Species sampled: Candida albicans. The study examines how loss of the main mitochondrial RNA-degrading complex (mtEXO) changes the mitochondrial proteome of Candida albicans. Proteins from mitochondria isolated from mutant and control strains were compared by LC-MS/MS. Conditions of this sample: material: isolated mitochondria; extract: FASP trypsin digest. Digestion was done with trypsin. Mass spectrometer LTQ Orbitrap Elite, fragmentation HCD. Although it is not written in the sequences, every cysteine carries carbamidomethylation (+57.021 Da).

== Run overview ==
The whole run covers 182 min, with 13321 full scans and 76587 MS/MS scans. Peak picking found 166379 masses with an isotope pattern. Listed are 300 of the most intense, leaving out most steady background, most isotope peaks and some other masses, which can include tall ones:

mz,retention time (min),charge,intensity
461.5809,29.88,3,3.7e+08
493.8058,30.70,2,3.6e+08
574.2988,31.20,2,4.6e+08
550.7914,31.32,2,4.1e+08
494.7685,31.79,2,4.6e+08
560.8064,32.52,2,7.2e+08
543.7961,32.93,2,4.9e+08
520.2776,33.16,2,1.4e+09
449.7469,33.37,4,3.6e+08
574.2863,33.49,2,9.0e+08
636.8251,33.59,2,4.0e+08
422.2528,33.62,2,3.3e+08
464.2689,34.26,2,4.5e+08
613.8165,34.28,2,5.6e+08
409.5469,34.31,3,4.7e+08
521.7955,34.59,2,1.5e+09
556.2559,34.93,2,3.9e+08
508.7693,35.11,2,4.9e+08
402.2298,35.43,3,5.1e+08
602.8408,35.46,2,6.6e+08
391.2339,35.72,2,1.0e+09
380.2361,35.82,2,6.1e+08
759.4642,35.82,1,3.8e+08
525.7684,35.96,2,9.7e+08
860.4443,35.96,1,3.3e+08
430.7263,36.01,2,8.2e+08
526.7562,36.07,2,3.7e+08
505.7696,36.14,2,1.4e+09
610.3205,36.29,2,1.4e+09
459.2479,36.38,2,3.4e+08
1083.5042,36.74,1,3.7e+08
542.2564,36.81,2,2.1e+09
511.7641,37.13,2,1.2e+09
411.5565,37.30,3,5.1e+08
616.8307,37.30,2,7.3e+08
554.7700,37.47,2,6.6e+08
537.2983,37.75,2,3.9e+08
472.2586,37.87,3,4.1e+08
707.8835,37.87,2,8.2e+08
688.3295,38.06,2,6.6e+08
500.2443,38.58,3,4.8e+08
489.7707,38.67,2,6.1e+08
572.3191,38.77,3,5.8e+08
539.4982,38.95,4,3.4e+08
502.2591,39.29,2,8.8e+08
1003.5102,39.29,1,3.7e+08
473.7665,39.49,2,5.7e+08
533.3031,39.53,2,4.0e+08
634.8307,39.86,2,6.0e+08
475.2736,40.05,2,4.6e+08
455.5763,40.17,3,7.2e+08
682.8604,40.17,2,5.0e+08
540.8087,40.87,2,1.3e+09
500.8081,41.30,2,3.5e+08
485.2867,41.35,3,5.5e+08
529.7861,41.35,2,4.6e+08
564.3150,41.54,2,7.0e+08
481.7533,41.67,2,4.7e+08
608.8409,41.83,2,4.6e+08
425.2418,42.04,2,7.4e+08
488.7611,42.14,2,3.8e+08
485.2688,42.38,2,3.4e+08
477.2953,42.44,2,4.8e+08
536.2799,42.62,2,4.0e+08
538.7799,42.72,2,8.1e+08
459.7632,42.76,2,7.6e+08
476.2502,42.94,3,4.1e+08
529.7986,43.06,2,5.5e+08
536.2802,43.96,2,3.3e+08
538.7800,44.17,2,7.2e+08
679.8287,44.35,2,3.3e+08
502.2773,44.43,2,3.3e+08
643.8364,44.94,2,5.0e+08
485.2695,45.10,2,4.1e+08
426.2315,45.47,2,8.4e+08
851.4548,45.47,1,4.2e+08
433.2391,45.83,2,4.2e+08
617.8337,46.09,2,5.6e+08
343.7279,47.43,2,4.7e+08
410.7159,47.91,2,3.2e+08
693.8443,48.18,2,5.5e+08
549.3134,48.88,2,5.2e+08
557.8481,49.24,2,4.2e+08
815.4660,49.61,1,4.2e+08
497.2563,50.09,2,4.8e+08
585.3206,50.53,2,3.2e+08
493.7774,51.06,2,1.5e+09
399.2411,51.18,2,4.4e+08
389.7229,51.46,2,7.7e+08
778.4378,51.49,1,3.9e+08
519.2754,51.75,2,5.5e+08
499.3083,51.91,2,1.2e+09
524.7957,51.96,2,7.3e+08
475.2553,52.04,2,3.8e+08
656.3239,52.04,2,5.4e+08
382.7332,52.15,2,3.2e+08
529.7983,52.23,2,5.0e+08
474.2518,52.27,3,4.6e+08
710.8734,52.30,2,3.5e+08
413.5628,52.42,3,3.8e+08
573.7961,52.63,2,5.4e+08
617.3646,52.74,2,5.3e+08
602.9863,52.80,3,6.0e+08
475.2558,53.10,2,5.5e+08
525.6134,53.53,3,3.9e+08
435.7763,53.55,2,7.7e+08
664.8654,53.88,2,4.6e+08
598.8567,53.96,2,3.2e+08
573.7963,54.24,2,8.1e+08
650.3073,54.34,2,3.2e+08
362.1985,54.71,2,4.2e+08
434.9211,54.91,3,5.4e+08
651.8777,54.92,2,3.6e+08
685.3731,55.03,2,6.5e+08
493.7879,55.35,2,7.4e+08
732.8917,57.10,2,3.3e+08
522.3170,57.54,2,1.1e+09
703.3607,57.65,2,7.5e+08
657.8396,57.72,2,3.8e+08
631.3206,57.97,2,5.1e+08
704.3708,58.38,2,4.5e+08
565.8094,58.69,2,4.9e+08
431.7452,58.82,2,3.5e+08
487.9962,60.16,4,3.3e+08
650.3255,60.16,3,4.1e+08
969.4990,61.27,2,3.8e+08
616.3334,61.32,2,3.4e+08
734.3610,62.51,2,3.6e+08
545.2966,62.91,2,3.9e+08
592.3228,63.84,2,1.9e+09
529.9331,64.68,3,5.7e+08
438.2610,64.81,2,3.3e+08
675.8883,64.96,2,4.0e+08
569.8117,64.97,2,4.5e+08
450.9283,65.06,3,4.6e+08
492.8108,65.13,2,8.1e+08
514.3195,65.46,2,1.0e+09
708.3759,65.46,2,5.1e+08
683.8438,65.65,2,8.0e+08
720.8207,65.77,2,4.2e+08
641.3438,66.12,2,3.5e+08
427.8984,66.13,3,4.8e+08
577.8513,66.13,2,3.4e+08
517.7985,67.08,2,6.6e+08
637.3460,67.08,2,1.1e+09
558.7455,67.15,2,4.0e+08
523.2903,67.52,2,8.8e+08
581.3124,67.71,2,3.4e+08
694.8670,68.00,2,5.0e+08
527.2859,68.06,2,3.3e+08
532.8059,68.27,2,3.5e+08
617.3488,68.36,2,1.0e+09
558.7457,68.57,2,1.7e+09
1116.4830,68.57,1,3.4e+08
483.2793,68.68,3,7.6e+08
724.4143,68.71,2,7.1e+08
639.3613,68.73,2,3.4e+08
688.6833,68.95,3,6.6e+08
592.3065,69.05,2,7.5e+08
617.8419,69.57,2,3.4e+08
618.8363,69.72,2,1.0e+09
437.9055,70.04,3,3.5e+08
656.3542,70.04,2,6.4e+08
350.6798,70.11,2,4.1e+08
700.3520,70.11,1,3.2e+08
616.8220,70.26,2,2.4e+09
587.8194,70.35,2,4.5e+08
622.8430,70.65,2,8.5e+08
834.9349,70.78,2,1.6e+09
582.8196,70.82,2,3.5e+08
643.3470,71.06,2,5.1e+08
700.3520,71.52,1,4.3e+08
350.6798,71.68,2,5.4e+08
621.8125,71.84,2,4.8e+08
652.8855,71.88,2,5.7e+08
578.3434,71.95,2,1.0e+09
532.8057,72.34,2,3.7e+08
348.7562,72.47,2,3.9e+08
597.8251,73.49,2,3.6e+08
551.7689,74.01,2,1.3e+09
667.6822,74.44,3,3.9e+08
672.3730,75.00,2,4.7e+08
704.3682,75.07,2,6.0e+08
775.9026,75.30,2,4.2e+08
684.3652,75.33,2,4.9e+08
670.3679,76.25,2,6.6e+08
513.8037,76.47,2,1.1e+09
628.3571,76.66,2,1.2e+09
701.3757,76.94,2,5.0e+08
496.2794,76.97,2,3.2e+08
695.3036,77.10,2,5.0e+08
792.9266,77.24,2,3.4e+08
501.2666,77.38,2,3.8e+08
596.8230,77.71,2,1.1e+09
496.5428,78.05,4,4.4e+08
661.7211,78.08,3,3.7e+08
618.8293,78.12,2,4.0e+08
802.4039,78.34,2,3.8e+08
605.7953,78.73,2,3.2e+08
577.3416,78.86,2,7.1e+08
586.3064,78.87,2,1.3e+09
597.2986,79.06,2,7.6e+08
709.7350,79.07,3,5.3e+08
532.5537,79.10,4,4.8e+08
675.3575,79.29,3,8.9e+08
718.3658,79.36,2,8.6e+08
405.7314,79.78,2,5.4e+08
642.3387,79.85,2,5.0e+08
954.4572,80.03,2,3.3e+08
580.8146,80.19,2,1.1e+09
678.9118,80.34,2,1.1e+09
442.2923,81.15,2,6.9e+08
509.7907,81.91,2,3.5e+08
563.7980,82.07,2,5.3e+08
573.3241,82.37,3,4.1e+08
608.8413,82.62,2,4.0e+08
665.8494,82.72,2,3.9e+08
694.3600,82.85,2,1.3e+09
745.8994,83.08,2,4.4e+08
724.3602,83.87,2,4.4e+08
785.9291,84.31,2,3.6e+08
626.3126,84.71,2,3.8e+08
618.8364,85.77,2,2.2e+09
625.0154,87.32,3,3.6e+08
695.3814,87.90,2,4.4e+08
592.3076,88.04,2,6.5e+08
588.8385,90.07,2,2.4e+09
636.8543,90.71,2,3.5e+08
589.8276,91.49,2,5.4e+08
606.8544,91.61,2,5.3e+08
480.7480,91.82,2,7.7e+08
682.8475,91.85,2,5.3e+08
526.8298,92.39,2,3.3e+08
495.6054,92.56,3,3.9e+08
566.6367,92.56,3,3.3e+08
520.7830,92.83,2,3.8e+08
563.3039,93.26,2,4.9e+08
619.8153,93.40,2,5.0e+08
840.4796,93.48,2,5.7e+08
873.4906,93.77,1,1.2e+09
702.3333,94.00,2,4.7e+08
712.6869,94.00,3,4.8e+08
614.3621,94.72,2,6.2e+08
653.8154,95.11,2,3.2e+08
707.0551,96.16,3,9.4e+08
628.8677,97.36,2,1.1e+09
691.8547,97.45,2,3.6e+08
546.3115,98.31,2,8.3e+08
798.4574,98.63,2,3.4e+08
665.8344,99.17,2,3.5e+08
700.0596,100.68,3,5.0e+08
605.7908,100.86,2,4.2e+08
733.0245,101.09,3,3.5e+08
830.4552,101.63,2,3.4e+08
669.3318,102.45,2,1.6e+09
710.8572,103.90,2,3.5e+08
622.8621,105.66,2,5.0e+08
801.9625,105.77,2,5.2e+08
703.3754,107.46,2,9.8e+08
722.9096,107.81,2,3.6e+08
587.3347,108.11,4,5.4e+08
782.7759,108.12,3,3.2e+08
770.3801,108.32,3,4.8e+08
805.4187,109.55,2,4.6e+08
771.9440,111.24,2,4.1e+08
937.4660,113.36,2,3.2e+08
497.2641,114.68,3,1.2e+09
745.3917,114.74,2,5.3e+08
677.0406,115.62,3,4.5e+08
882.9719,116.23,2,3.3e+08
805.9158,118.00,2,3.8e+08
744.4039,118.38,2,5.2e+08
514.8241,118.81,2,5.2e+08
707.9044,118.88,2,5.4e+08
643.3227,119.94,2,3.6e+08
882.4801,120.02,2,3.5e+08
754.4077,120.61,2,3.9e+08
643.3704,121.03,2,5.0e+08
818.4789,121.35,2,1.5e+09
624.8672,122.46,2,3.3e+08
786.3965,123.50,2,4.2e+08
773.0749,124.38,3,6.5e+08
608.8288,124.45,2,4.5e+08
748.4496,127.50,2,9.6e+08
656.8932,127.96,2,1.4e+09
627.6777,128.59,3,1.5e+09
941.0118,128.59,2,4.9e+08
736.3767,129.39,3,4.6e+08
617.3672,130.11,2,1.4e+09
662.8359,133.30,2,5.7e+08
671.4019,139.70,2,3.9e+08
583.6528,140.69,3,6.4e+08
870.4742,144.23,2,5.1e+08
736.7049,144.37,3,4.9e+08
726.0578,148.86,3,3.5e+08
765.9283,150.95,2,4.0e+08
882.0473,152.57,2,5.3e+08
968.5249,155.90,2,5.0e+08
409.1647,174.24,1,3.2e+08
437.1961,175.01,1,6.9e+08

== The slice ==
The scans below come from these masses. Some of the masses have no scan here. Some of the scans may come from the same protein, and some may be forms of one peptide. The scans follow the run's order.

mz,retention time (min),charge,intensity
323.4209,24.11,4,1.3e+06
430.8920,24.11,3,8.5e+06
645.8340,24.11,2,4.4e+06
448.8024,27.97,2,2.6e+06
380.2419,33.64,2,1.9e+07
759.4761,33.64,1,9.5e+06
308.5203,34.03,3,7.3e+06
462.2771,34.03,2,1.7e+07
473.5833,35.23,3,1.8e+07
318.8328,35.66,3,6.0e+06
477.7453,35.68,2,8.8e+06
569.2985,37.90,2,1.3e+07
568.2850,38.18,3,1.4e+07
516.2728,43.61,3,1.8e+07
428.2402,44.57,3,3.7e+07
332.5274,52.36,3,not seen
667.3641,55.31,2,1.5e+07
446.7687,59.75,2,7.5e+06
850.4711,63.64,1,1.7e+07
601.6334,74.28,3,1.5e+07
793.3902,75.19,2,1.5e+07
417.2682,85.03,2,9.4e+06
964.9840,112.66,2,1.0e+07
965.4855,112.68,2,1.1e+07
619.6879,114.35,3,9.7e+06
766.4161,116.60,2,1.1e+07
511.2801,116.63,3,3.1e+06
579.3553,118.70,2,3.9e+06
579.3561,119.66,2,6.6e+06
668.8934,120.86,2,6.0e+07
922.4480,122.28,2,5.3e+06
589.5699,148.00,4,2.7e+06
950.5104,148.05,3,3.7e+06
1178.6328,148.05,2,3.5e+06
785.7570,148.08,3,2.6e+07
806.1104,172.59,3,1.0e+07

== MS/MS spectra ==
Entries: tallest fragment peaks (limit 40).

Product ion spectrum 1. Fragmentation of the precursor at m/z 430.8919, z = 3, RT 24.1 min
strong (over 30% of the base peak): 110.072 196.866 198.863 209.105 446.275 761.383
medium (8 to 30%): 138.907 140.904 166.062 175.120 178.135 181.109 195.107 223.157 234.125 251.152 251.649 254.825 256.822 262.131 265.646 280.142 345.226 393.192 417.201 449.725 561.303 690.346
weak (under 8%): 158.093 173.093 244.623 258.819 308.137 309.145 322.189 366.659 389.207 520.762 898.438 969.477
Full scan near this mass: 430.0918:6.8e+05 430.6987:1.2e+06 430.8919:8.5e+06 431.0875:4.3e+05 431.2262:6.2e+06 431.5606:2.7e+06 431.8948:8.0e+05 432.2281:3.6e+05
Assignments:
ion	m/z
y1 +R	175.120
y3 +GL	345.226
y4 +T	446.275
y5 +D	561.303
y6 +E	690.346
y7 +A	761.383
y8 +H	898.438
y8++	449.725
y9 +A	969.477
y10++ +A	520.762
b2 +LH	251.152
b3 +A	322.189
b5++ +AH	265.646
y1-NH3	158.093
a2	223.157
int. HA-CO	181.109
int. HA	209.105
int. HAA	280.142
int. HAAH	417.201
immonium H	110.072
Peptide matches:
#1 LHAAHAEDTGLR [confident]

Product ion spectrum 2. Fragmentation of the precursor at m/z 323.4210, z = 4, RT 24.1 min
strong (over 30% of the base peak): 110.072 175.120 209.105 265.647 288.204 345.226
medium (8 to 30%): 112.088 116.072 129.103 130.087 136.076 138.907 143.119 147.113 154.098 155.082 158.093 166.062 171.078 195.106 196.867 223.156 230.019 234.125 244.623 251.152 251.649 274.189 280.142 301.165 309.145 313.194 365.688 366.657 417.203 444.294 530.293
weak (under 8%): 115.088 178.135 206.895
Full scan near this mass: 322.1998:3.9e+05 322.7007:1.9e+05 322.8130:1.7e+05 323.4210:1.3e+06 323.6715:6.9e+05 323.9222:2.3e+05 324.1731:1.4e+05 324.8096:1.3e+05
Same neutral mass as scan 1, at another charge and at about the same time. Shared peaks include that scan's b2, b5++, y1 and y3.
Assignments:
ion	m/z
y1 +R	175.120
y2 +L	288.204
y3 +G	345.226
b2 +LH	251.152
b5++ +AAH	265.647
b6++ +A	301.165
b7++ +E	365.688
y1-NH3	158.093
a2	223.156
int. HA	209.105
int. HAA	280.142
int. HAAH	417.203
immonium H	110.072
immonium R-NH3	112.088
Peptide matches:
#1 LHAAHAEDTGLR [confident]

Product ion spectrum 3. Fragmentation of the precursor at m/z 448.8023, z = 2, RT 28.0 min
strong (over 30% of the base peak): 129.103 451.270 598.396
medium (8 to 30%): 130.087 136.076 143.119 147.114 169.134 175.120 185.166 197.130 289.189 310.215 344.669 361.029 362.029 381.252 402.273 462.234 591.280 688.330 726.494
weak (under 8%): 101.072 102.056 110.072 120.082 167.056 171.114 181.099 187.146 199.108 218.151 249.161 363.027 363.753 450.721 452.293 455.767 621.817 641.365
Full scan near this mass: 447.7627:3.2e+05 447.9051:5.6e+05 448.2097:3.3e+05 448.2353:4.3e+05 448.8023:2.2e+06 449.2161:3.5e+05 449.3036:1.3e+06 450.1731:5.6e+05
Assignments:
ion	m/z
y1 +K	147.114
y2 +A	218.151
y3 +A	289.189
y4 +I	402.273
y6 +PV	598.396
y7 +K	726.494
y7++	363.753
b2 +AV	171.114
y1-H2O	129.103
y1-NH3	130.087
a2	143.119
int. PVI	310.215
int. PVIA	381.252
int. PVIAA	452.293
Peptide matches:
#1 AVKPVIAAK [confident]

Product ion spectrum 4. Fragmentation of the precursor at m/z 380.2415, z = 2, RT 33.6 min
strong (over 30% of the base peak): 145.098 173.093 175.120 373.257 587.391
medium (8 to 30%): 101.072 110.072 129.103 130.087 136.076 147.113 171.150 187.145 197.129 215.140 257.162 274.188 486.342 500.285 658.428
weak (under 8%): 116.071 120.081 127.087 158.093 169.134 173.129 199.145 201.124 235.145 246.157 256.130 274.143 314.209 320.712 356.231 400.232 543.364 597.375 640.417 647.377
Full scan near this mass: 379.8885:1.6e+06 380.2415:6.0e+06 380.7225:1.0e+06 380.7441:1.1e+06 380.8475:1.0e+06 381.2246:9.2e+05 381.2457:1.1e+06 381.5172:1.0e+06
Assignments:
ion	m/z
y1 +R	175.120
y2 +V	274.188
y3 +V	373.257
y4 +I	486.342
y5 +T	587.391
y6 +A	658.428
b2 +TA	173.093
b3 +T	274.143
y1-NH3	158.093
y2-NH3	257.162
y3-NH3	356.231
y6-H2O	640.417
y6-H2O++	320.712
b3-H2O	256.130
a2	145.098
int. VV-CO	171.150
int. TI-CO	187.145
int. TI-H2O	197.129
int. VV	199.145
int. TI	215.140
int. TIV	314.209
Peptide matches:
#1 TATIVVR [confident]

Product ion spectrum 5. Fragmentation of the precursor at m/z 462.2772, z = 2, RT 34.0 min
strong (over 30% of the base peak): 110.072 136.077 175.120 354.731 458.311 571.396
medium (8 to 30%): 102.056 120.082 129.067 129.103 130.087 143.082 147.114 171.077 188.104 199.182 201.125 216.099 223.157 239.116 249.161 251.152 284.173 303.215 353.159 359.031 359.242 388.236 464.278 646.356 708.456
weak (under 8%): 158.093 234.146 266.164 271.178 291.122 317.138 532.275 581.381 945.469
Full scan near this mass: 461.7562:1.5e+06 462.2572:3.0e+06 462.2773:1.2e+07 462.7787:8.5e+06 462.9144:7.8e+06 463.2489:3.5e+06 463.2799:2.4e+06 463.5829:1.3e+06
Assignments:
ion	m/z
y1 +R	175.120
y3 +AI	359.242
y4 +V	458.311
y5 +L	571.396
y6 +H	708.456
y6++	354.731
b2 +NT	216.099
b3 +H	353.159
y1-NH3	158.093
y2-NH3	271.178
a2	188.104
int. HL-CO	223.157
int. TH	239.116
int. HL	251.152
immonium H	110.072
Peptide matches:
#1 NTHLVAIR [confident]

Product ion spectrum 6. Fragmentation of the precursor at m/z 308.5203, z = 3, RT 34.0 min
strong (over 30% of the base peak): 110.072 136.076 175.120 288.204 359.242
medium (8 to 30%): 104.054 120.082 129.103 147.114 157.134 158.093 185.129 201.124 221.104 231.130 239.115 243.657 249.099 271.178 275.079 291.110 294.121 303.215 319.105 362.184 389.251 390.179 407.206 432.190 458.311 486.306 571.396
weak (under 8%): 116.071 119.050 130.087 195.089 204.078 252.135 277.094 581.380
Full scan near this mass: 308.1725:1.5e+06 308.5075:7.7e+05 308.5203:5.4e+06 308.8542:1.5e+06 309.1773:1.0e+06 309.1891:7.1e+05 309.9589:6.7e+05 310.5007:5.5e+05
The same neutral mass as scan 5, at another charge and at about the same time. The peaks in common include that scan's y1, y3, y4 and y5.
Assignments:
ion	m/z
y1 +R	175.120
y2 +I	288.204
y3 +A	359.242
y4 +V	458.311
y5 +L	571.396
y1-NH3	158.093
y2-NH3	271.178
int. AI-CO	157.134
int. AI	185.129
int. TH-H2O	221.104
int. TH	239.115
immonium H	110.072
Peptide matches:
#1 NTHLVAIR [confident]

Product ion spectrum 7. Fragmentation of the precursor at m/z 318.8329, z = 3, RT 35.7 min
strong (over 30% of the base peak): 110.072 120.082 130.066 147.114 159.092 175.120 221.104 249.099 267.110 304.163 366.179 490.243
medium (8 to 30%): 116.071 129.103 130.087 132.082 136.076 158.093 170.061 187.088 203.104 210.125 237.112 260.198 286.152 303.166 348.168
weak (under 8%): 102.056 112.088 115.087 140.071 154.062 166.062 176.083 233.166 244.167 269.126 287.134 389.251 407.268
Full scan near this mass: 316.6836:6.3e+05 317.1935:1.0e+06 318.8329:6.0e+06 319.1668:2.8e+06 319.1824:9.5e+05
Assignments:
ion	m/z
y1 +R	175.120
y2 +E	304.163
y3 +W	490.243
b2 +EH	267.110
b3 +V	366.179
y1-NH3	158.093
y2-H2O	286.152
y2-NH3	287.134
y3-NH3++	237.112
b2-H2O	249.099
b3-H2O	348.168
a1	102.056
immonium H	110.072
immonium R-NH3	112.088
immonium W	159.092
Peptide matches:
#1 EHVVWER [fairly confident]

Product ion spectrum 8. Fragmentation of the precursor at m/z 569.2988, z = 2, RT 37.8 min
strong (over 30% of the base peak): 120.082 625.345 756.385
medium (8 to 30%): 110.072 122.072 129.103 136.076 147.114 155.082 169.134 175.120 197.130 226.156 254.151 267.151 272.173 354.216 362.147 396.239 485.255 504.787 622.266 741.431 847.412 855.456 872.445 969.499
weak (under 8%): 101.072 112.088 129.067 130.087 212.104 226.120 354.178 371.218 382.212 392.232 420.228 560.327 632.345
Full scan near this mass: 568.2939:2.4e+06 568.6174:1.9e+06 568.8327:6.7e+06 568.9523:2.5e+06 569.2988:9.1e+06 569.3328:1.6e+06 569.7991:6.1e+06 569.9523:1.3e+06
Assignments:
ion	m/z
y1 +R	175.120
y2 +P	272.173
y5 +PQQ	625.345
y6 +M	756.385
y7 +V	855.456
b2 +AG	129.067
b5 +GPV	382.212
a2	101.072
a5	354.216
int. GGP	212.104
int. GPV	254.151
int. PQQ	354.178
immonium R-NH3	112.088
Peptide matches:
#1 AGGPVMPQQPR [confident]

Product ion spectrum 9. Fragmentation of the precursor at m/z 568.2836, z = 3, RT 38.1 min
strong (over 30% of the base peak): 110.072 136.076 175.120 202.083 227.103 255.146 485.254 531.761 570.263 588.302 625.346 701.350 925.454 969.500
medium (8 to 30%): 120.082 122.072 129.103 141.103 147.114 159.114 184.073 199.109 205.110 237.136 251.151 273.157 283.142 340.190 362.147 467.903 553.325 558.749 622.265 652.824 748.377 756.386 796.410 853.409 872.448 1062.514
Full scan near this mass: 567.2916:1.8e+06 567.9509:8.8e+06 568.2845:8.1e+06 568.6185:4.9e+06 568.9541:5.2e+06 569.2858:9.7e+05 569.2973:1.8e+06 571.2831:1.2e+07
Assignments:
ion	m/z
y1 +R	175.120
y4 +HQL	553.325
y6 +NE	796.410
y7 +E	925.454
y8 +H	1062.514
y8++	531.761
y9++ +L	588.302
y10++ +E	652.824
y11++ +P	701.350
b3 +GGS	202.083
b3-H2O	184.073
b4-H2O	283.142
int. PE-CO	199.109
int. PE	227.103
int. LH	251.151
int. PEL	340.190
immonium H	110.072
Peptide matches:
#1 GGSVPELHENEHQLR with an M+1 precursor [confident]

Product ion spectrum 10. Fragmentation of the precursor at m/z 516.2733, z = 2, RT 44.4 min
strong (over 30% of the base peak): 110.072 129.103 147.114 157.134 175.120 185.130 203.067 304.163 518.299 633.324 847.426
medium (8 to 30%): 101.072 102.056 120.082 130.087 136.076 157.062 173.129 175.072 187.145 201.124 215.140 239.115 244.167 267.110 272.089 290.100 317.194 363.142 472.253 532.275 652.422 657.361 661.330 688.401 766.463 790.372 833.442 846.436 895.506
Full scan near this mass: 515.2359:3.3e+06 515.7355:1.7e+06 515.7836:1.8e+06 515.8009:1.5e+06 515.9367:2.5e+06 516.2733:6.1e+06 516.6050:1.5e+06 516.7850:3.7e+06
Assignments:
ion	m/z
y1 +K	147.114
y8	847.426
b2 +AI	185.130
y1-H2O	129.103
y1-NH3	130.087
a2	157.134
Peptide matches:
#1 AIDDGVNSIK [tentative]

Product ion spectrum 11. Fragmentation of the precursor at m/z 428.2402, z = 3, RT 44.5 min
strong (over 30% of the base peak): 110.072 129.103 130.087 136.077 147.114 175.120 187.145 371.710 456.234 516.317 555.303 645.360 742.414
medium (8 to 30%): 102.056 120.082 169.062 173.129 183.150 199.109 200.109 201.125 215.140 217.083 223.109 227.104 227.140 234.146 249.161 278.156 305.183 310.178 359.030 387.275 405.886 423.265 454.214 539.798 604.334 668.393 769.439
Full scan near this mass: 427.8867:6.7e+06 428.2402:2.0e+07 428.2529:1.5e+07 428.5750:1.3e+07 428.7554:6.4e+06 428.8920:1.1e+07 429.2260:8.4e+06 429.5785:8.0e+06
Assignments:
ion	m/z
y1 +K	147.114
y1-H2O	129.103
y1-NH3	130.087
y4-NH3++	215.140
b8-NH3++	454.214
immonium E	102.056
immonium H	110.072
Peptide matches:
#1 KVDEHLDSLVK [tentative]

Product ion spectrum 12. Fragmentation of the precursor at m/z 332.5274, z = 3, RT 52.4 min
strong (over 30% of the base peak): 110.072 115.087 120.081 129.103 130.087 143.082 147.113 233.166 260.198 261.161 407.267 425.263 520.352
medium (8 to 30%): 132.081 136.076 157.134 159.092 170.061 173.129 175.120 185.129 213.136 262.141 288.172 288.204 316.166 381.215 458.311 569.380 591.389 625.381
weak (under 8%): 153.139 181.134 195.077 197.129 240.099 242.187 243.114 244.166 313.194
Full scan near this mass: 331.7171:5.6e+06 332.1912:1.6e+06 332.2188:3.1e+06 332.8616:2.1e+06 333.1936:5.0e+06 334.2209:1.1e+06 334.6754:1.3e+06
Assignments:
ion	m/z
y1 +R	175.120
y2 +L	288.204
y3 +H	425.263
y3++	213.136
y5 +SI	625.381
y5++	313.194
b2-H2O	240.099
immonium H	110.072
Peptide matches:
#1 QELSIHLR [confident]

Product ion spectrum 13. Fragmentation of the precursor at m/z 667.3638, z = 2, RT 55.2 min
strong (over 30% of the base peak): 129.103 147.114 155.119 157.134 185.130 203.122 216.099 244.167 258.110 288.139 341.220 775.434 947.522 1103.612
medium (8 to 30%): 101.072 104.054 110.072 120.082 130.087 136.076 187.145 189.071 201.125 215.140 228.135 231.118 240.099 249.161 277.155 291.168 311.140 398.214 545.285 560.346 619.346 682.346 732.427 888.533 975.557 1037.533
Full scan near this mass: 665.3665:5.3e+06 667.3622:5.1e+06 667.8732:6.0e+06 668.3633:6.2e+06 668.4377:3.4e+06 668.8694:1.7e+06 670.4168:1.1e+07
Assignments:
ion	m/z
y1 +K	147.114
y5	560.346
y7 +SQ	775.434
y9 +SL	975.557
y11 +GA	1103.612
b2 +VM	231.118
b3 +G	288.139
y1-H2O	129.103
y1-NH3	130.087
a2	203.122
int. GAS	216.099
immonium Q	101.072
immonium M	104.054
Peptide matches:
#1 VMGASLSQSQVVK [confident]
Further peaks fit a co-eluting peptide: SSTISQINTISGK, charge 2, m/z 668.36; its peaks: y3 291.168, y6 619.346, y7 732.427, y9 947.522

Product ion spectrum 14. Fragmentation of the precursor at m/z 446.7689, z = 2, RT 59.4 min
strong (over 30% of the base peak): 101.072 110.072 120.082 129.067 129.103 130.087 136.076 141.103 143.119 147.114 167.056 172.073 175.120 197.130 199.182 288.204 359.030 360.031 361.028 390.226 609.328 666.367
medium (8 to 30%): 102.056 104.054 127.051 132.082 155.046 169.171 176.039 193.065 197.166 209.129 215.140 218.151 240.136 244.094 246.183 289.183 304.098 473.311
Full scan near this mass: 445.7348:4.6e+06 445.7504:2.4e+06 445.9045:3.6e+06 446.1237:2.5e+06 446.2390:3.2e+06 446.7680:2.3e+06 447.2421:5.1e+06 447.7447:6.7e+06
Assignments:
ion	m/z
y1 +R	175.120
y5	666.367
y6++ +I	390.226
a2	199.182
immonium Q	101.072
immonium Y	136.076
Peptide matches:
#1 LIYSLQR [leaning]
#2 LISFKER [doubtful]

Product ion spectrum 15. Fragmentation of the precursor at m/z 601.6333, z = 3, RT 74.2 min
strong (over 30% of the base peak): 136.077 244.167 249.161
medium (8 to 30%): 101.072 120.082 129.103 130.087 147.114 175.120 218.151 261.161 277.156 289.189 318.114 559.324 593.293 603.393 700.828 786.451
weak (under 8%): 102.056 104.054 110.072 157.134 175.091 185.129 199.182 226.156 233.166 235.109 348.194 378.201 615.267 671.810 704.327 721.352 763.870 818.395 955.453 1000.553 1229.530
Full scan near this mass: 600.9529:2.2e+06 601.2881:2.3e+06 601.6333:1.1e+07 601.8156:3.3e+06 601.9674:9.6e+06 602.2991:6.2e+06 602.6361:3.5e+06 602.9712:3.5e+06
Assignments:
ion	m/z
y1 +K	147.114
y2 +A	218.151
y3 +A	289.189
y8	818.395
y9 +H	955.453
y11 +CN	1229.530
y11++	615.267
y12++ +I	671.810
y14++ +AL	763.870
b2 +LY	277.156
b3 +A	348.194
y1-H2O	129.103
y1-NH3	130.087
a2	249.161
int. AL-CO	157.134
int. AL	185.129
int. YA	235.109
immonium E	102.056
immonium H	110.072
immonium Y	136.077
Peptide matches:
#1 LYALICNHGDDLEAAK [confident]

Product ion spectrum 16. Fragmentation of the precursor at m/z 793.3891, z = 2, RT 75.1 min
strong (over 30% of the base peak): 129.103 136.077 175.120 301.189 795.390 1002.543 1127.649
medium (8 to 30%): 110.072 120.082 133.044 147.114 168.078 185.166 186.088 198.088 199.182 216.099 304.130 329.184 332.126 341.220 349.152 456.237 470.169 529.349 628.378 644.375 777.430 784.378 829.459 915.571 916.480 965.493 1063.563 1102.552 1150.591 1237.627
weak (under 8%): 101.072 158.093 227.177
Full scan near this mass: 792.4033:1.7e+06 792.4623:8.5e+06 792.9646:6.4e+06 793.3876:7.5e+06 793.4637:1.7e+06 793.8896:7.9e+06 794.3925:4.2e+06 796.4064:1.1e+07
Assignments:
ion	m/z
y1 +R	175.120
y5	529.349
y6 +D	644.375
y8 +NA	829.459
y10 +FS	1063.563
y11 +S	1150.591
y12 +S	1237.627
b2 +QG	186.088
b3 +Y	349.152
b2-H2O	168.078
b3-NH3	332.126
a1	101.072
a2	158.093
prec-H2O++	784.378
immonium F	120.082
immonium Y	136.077
Peptide matches:
#1 QGYSSFSNADGAIIR [confident]

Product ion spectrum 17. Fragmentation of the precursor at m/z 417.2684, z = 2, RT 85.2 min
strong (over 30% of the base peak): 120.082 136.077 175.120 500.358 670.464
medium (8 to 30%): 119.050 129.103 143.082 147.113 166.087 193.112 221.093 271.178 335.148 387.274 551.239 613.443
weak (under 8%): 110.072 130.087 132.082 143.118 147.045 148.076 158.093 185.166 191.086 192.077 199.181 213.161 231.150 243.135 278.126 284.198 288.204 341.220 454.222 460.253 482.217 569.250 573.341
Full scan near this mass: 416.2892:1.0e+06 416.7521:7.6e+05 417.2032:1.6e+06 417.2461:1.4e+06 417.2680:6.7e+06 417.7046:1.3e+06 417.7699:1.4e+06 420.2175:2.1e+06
Assignments:
ion	m/z
y1 +R	175.120
y2 +L	288.204
y3 +V	387.274
y4 +L	500.358
y5 +I	613.443
y6 +G	670.464
b2 +YG	221.093
y1-NH3	158.093
y2-NH3	271.178
int. LV-CO	185.166
int. LV	213.161
int. GIL	284.198
immonium Y	136.077
Peptide matches:
#1 YGILVLR [confident]

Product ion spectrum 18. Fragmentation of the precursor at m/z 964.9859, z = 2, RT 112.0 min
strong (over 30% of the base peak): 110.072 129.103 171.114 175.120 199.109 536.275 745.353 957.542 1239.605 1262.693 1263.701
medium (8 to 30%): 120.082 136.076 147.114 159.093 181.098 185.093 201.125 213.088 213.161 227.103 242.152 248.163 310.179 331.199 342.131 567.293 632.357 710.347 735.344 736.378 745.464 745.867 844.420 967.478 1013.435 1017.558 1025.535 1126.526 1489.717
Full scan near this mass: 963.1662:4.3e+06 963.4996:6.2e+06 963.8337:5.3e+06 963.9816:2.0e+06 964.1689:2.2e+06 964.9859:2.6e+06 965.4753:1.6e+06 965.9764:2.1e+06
Assignments:
ion	m/z
y1 +K	147.114
y2 +T	248.163
y9	1017.558
y13	1489.717
y15++ +PT	844.420
b2 +LG	171.114
b3 +A	242.152
y1-H2O	129.103
Peptide matches:
#1 LGAPTPDEMGEIDIIETK [fairly confident]

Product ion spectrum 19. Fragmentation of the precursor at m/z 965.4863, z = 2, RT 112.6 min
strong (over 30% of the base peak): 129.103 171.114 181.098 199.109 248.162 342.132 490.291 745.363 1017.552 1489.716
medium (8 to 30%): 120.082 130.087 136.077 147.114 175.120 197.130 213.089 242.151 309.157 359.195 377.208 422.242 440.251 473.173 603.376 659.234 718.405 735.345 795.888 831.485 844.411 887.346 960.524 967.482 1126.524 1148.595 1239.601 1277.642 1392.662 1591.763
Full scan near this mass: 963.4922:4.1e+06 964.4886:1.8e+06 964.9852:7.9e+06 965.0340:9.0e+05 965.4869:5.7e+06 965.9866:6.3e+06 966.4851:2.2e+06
Assignments:
ion	m/z
y1 +K	147.114
y2 +T	248.162
y3 +E	377.208
y4 +I	490.291
y5 +I	603.376
y6 +D	718.405
y7 +I	831.485
y8 +E	960.524
y9 +G	1017.552
y10 +M	1148.595
y11 +E	1277.642
y12 +D	1392.662
y13 +P	1489.716
y13++	745.363
y14++ +T	795.888
y15++ +P	844.411
b2 +LG	171.114
b3 +A	242.151
b5 +PT	440.251
y1-H2O	129.103
y1-NH3	130.087
y3-H2O	359.195
b5-H2O	422.242
int. PT-H2O	181.098
int. PT	199.109
int. PD	213.089
int. PDE	342.132
int. PDEM	473.173
int. PDEMGE	659.234
Peptide matches:
#1 LGAPTPDEMGEIDIIETK with an M+1 precursor [confident]

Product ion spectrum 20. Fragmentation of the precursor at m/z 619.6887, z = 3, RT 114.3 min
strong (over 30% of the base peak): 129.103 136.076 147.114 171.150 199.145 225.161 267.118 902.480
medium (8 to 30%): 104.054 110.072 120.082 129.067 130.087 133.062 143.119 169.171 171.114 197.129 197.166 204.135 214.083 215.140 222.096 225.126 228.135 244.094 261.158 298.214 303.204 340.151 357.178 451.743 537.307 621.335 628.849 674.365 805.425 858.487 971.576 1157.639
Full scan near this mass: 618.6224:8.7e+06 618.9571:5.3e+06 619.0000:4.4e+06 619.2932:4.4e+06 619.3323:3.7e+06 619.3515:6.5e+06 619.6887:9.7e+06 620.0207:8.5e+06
Assignments:
ion	m/z
y1 +K	147.114
y2 +N	261.158
y4 +YL	537.307
y5 +H	674.365
y7 +AL	858.487
y8 +L	971.576
y10 +GE	1157.639
b2 +VV	199.145
b3 +V	298.214
y1-H2O	129.103
y1-NH3	130.087
a2	171.150
int. AG	129.067
int. VA-CO	143.119
int. VA	171.114
int. LN	228.135
immonium H	110.072
immonium Y	136.076
Peptide matches:
#1 VVVAGSSVGELALHYLNK with an M+1 precursor [fairly confident]

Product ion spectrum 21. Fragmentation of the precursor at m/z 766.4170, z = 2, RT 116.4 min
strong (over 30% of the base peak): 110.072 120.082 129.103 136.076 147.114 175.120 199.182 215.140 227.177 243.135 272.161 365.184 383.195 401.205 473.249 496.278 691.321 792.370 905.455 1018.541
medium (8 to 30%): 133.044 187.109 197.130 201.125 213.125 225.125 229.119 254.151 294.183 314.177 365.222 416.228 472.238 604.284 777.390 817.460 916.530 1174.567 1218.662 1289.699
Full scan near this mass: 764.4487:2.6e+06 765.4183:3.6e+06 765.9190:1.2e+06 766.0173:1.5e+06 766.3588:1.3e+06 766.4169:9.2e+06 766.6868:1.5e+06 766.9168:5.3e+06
Assignments:
ion	m/z
y1 +R	175.120
y4 +PSG	416.228
y5 +G	473.249
y7 +SM	691.321
y8 +T	792.370
y9 +L	905.455
y10 +L	1018.541
y12 +SI	1218.662
y13 +A	1289.699
b2 +EI	243.135
b4 +AS	401.205
b2-H2O	225.125
b4-H2O	383.195
b5-H2O	496.278
a2	215.140
int. IL-CO	199.182
int. SI	201.125
int. IL	227.177
int. IAS-H2O	254.151
int. IAS	272.161
Peptide matches:
#1 EIASILLTSMGPSGR [confident]

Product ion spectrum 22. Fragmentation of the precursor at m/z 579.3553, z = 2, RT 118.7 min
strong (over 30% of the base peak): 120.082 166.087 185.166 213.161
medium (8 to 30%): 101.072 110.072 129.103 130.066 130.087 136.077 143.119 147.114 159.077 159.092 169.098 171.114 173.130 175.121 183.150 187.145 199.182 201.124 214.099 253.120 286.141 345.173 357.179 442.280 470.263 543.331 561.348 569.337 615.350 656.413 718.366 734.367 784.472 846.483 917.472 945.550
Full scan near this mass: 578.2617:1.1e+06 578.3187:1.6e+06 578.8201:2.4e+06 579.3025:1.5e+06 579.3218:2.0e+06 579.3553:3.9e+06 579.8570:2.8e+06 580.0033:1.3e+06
Assignments:
ion	m/z
y1 +K	147.114
y5	561.348
y8 +DAV	846.483
y9 +V	945.550
b2 +LV	213.161
y1-H2O	129.103
y1-NH3	130.087
a2	185.166
int. VDA	286.141
int. DAVA	357.179
Peptide matches:
#1 LVVDAVALVMK [fairly confident]

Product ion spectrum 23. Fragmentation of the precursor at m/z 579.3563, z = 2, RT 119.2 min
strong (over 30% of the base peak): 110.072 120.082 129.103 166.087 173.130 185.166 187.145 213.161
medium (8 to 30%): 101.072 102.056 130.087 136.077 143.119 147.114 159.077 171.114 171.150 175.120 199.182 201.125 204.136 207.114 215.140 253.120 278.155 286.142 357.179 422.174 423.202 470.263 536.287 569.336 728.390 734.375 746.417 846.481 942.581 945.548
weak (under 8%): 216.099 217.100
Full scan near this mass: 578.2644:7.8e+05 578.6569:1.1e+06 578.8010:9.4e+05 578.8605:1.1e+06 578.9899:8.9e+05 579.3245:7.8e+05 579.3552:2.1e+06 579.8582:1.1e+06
The same precursor as scan 22. Recurring here: scan 22's b2, y1, y8 and y9.
Assignments:
ion	m/z
y1 +K	147.114
y2 +M	278.155
y8	846.481
y9 +V	945.548
b2 +LV	213.161
y1-H2O	129.103
y1-NH3	130.087
a2	185.166
int. VDA	286.142
int. DAVA	357.179
Peptide matches:
#1 LVVDAVALVMK [fairly confident]

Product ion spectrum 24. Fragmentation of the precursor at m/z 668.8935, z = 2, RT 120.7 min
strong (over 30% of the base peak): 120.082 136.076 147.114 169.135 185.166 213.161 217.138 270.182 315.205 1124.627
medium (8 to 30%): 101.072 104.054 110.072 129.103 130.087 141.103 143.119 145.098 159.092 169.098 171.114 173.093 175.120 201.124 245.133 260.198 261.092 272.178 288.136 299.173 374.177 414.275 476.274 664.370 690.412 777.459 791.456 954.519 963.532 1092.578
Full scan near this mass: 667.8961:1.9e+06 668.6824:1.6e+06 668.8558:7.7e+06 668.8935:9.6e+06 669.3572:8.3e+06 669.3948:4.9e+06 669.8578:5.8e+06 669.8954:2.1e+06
Assignments:
ion	m/z
y1 +K	147.114
y2 +L	260.198
y4 +SE	476.274
y6 +TL	690.412
y7 +T	791.456
y8 +Y	954.519
y10 +GL	1124.627
b2 +VI	213.161
b3 +G	270.182
y1-H2O	129.103
y1-NH3	130.087
a2	185.166
immonium Y	136.076
Peptide matches:
#1 VIGLYTTLSELK [confident]
Further peaks fit a co-eluting peptide: IMEWLSYVPAK, charge 2, m/z 668.85; its peaks: b2 245.133, y3 315.205, b3 374.177, y4 414.275, y6 664.370, y7 777.459, y8 963.532, y9 1092.578

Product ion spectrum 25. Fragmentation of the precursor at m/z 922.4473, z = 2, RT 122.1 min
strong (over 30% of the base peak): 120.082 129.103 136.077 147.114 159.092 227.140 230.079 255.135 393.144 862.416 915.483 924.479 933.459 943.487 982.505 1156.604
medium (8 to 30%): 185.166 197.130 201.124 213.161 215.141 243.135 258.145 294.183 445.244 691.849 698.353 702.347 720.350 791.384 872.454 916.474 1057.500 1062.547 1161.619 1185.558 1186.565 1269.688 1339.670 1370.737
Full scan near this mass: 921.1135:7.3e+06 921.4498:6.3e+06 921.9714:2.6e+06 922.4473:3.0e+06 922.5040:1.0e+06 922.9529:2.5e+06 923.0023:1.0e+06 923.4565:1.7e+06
Assignments:
ion	m/z
y1 +K	147.114
y2 +F	294.183
y8	982.505
b2 +DN	230.079
b3 +Y	393.144
y1-H2O	129.103
immonium F	120.082
immonium Y	136.077
Peptide matches:
#1 DNYLENLPNNSYIFK [fairly confident]

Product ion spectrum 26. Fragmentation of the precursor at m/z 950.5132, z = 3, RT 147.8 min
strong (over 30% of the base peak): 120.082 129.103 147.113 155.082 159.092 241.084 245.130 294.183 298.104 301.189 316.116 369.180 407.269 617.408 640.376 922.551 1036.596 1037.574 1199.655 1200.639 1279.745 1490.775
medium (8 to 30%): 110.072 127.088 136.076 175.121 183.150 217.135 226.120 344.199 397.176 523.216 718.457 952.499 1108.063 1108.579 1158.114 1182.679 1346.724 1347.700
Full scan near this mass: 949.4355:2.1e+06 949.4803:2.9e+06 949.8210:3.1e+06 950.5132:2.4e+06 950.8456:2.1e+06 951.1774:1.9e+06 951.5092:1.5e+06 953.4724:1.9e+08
Assignments:
ion	m/z
y1 +R	175.121
y10	1182.679
y11 +P	1279.745
y11++	640.376
immonium W	159.092
Peptide matches:
#1 IWNDLNNATLSNNVPPQLLLLSENR with an M+1 precursor [tentative]

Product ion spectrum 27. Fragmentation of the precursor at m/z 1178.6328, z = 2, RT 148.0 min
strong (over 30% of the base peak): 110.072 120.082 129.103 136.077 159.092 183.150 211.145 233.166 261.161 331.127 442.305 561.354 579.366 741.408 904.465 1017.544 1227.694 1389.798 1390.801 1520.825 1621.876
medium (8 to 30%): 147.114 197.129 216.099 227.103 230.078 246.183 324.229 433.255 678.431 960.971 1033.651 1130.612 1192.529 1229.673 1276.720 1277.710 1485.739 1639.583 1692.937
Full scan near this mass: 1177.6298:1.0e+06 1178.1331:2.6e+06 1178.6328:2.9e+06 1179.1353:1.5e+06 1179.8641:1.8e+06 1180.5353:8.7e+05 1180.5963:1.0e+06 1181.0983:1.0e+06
Assignments:
ion	m/z
y1 +K	147.114
y2 +V	246.183
y4 +PV	442.305
y5 +H	579.366
y6 +V	678.431
y9 +LEI	1033.651
y11 +NE	1276.720
y12 +L	1389.798
y13 +M	1520.825
y14 +T	1621.876
y15 +A	1692.937
b2 +FI	261.161
y1-H2O	129.103
a2	233.166
int. PV	197.129
int. TN	216.099
int. ND	230.078
int. TND	331.127
int. VHPV	433.255
immonium H	110.072
immonium F	120.082
y12 iso1	1390.801
Peptide matches:
#1 FITNDAATMLNELEIVHPVVK with an M+2 precursor [fairly confident]

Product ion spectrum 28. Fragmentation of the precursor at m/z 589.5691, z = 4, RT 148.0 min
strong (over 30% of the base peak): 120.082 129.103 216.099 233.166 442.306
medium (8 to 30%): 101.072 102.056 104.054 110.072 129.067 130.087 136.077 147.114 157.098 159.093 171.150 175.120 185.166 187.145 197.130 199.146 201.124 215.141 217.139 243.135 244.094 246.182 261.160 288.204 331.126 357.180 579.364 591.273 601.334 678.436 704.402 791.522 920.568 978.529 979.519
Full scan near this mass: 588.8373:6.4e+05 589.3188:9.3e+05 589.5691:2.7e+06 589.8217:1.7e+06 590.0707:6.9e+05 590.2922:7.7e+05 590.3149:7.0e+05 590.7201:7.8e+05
Assignments:
ion	m/z
y1 +K	147.114
y2 +V	246.182
y4 +PV	442.306
y5 +H	579.364
y6 +V	678.436
y7 +I	791.522
y8 +E	920.568
b2 +FI	261.160
b5 +TND	591.273
y1-H2O	129.103
y1-NH3	130.087
a2	233.166
int. VV-CO	171.150
int. IT-CO	187.145
int. PV	197.130
int. VV	199.146
int. IT	215.141
int. TN	216.099
int. EL	243.135
int. NE	244.094
int. TND	331.126
int. LNE	357.180
immonium E	102.056
immonium M	104.054
immonium H	110.072
immonium F	120.082
Peptide matches:
#1 FITNDAATMLNELEIVHPVVK with an M+1 precursor [fairly confident]

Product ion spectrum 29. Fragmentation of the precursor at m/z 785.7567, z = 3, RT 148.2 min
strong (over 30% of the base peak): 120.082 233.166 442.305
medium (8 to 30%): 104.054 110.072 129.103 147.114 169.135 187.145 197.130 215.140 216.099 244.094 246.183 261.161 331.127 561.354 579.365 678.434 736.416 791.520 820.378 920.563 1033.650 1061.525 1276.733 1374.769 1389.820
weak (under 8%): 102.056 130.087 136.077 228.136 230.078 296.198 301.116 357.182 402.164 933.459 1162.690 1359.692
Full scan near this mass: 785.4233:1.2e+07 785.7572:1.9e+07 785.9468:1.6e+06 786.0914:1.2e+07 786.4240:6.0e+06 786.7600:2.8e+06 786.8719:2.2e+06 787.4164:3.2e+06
Assignments:
ion	m/z
y1 +K	147.114
y2 +V	246.183
y4 +PV	442.305
y5 +H	579.365
y6 +V	678.434
y7 +I	791.520
y8 +E	920.563
y9 +L	1033.650
y10 +E	1162.690
y11 +N	1276.733
y12 +L	1389.820
b2 +FI	261.161
y1-H2O	129.103
y1-NH3	130.087
a2	233.166
int. PV-CO	169.135
int. IT-CO	187.145
int. PV	197.130
int. IT	215.140
int. TN	216.099
int. LN	228.136
int. ND	230.078
int. NE	244.094
int. PVV	296.198
int. NDA	301.116
int. TND	331.127
int. LNE	357.182
int. TNDA	402.164
immonium E	102.056
immonium M	104.054
immonium H	110.072
immonium F	120.082
Peptide matches:
#1 FITNDAATMLNELEIVHPVVK with an M+1 precursor [confident]

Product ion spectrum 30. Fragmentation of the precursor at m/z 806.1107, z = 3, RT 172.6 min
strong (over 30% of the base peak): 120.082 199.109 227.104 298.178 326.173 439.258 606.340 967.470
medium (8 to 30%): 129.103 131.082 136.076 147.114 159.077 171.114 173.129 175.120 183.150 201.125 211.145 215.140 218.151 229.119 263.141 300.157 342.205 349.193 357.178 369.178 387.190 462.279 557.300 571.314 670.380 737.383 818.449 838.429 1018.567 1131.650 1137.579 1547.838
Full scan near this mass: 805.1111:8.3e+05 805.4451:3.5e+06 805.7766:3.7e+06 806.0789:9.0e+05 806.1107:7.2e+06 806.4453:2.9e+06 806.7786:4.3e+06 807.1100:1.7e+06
Assignments:
ion	m/z
y1 +K	147.114
y2 +A	218.151
y3 +M	349.193
y4 +I	462.279
y7 +DQI	818.449
y9 +SI	1018.567
y10 +L	1131.650
b2 +SA	159.077
b4 +ID	387.190
b6 +LA	571.314
b7 +V	670.380
y1-H2O	129.103
y2-NH3	201.125
b4-H2O	369.178
b9-H2O	838.429
a2	131.082
int. AID	300.157
int. IDL	342.205
int. IDQ	357.178
Peptide matches:
#1 SAIDLAVDATNTILSIDQIIMAK [confident]

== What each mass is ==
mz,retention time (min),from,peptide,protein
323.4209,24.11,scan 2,LHAAHAEDTGLR,CCT8
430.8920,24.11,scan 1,LHAAHAEDTGLR,CCT8
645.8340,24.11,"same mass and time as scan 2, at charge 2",LHAAHAEDTGLR,CCT8
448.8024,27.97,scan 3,AVKPVIAAK,CCT8
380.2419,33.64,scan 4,TATIVVR,CCT8
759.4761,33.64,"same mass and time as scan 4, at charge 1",TATIVVR,CCT8
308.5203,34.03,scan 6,NTHLVAIR,PHO91
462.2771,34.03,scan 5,NTHLVAIR,PHO91
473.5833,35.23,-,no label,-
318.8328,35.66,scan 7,EHVVWER,PHO91
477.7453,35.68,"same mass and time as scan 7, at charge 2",EHVVWER,PHO91
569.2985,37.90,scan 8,AGGPVMPQQPR,CCT8
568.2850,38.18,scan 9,GGSVPELHENEHQLR with an M+1 precursor,PHO91
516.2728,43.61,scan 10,AIDDGVNSIK (only a guess),"CCT8, if the peptide is right"
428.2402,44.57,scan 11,KVDEHLDSLVK (uncertain),"PHO91, if the peptide is right"
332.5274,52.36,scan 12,QELSIHLR,PHO91
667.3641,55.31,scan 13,VMGASLSQSQVVK,CCT8
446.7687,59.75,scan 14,LIYSLQR (uncertain),"PHO91, if the peptide is right"
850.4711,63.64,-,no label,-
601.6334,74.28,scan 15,LYALICNHGDDLEAAK,PHO91
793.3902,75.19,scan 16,QGYSSFSNADGAIIR,CCT8
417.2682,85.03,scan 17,YGILVLR,CCT8
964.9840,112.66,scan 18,LGAPTPDEMGEIDIIETK,CCT8
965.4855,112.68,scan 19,LGAPTPDEMGEIDIIETK with an M+1 precursor,CCT8
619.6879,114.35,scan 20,VVVAGSSVGELALHYLNK with an M+1 precursor,a variant or close relative of CCT8
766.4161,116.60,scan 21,EIASILLTSMGPSGR,CCT8
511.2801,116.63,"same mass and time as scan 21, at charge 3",EIASILLTSMGPSGR,CCT8
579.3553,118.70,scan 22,LVVDAVALVMK,CCT8
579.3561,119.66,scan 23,LVVDAVALVMK,CCT8
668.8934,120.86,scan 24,VIGLYTTLSELK,PHO91
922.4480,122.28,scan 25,DNYLENLPNNSYIFK,PHO91
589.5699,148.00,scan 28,FITNDAATMLNELEIVHPVVK with an M+1 precursor,CCT8
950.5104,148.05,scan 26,IWNDLNNATLSNNVPPQLLLLSENR with an M+1 precursor (only a guess),"PHO91, if the peptide is right"
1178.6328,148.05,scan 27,FITNDAATMLNELEIVHPVVK with an M+2 precursor,CCT8
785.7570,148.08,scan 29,FITNDAATMLNELEIVHPVVK with an M+1 precursor,CCT8
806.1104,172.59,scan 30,SAIDLAVDATNTILSIDQIIMAK,CCT8

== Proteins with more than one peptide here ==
- Scans 1, 2, 3, 4, 8, 13, 16, 17, 18, 19, 20, 21, 22, 23, 27, 28, 29 and 30: 13 peptides of T-complex protein 1 subunit theta (CCT8, P47828) or of its close relatives. Scan 10 may belong here too.
- Scans 5, 6, 7, 9, 12, 15, 24 and 25: 7 peptides of Pho91p (PHO91, Q59VZ6). These scans cover residues 186-200, 246-257, 284-298, 315-345 and 636-643 of its 860 residues. Scans 11, 14 and 26 may belong here too.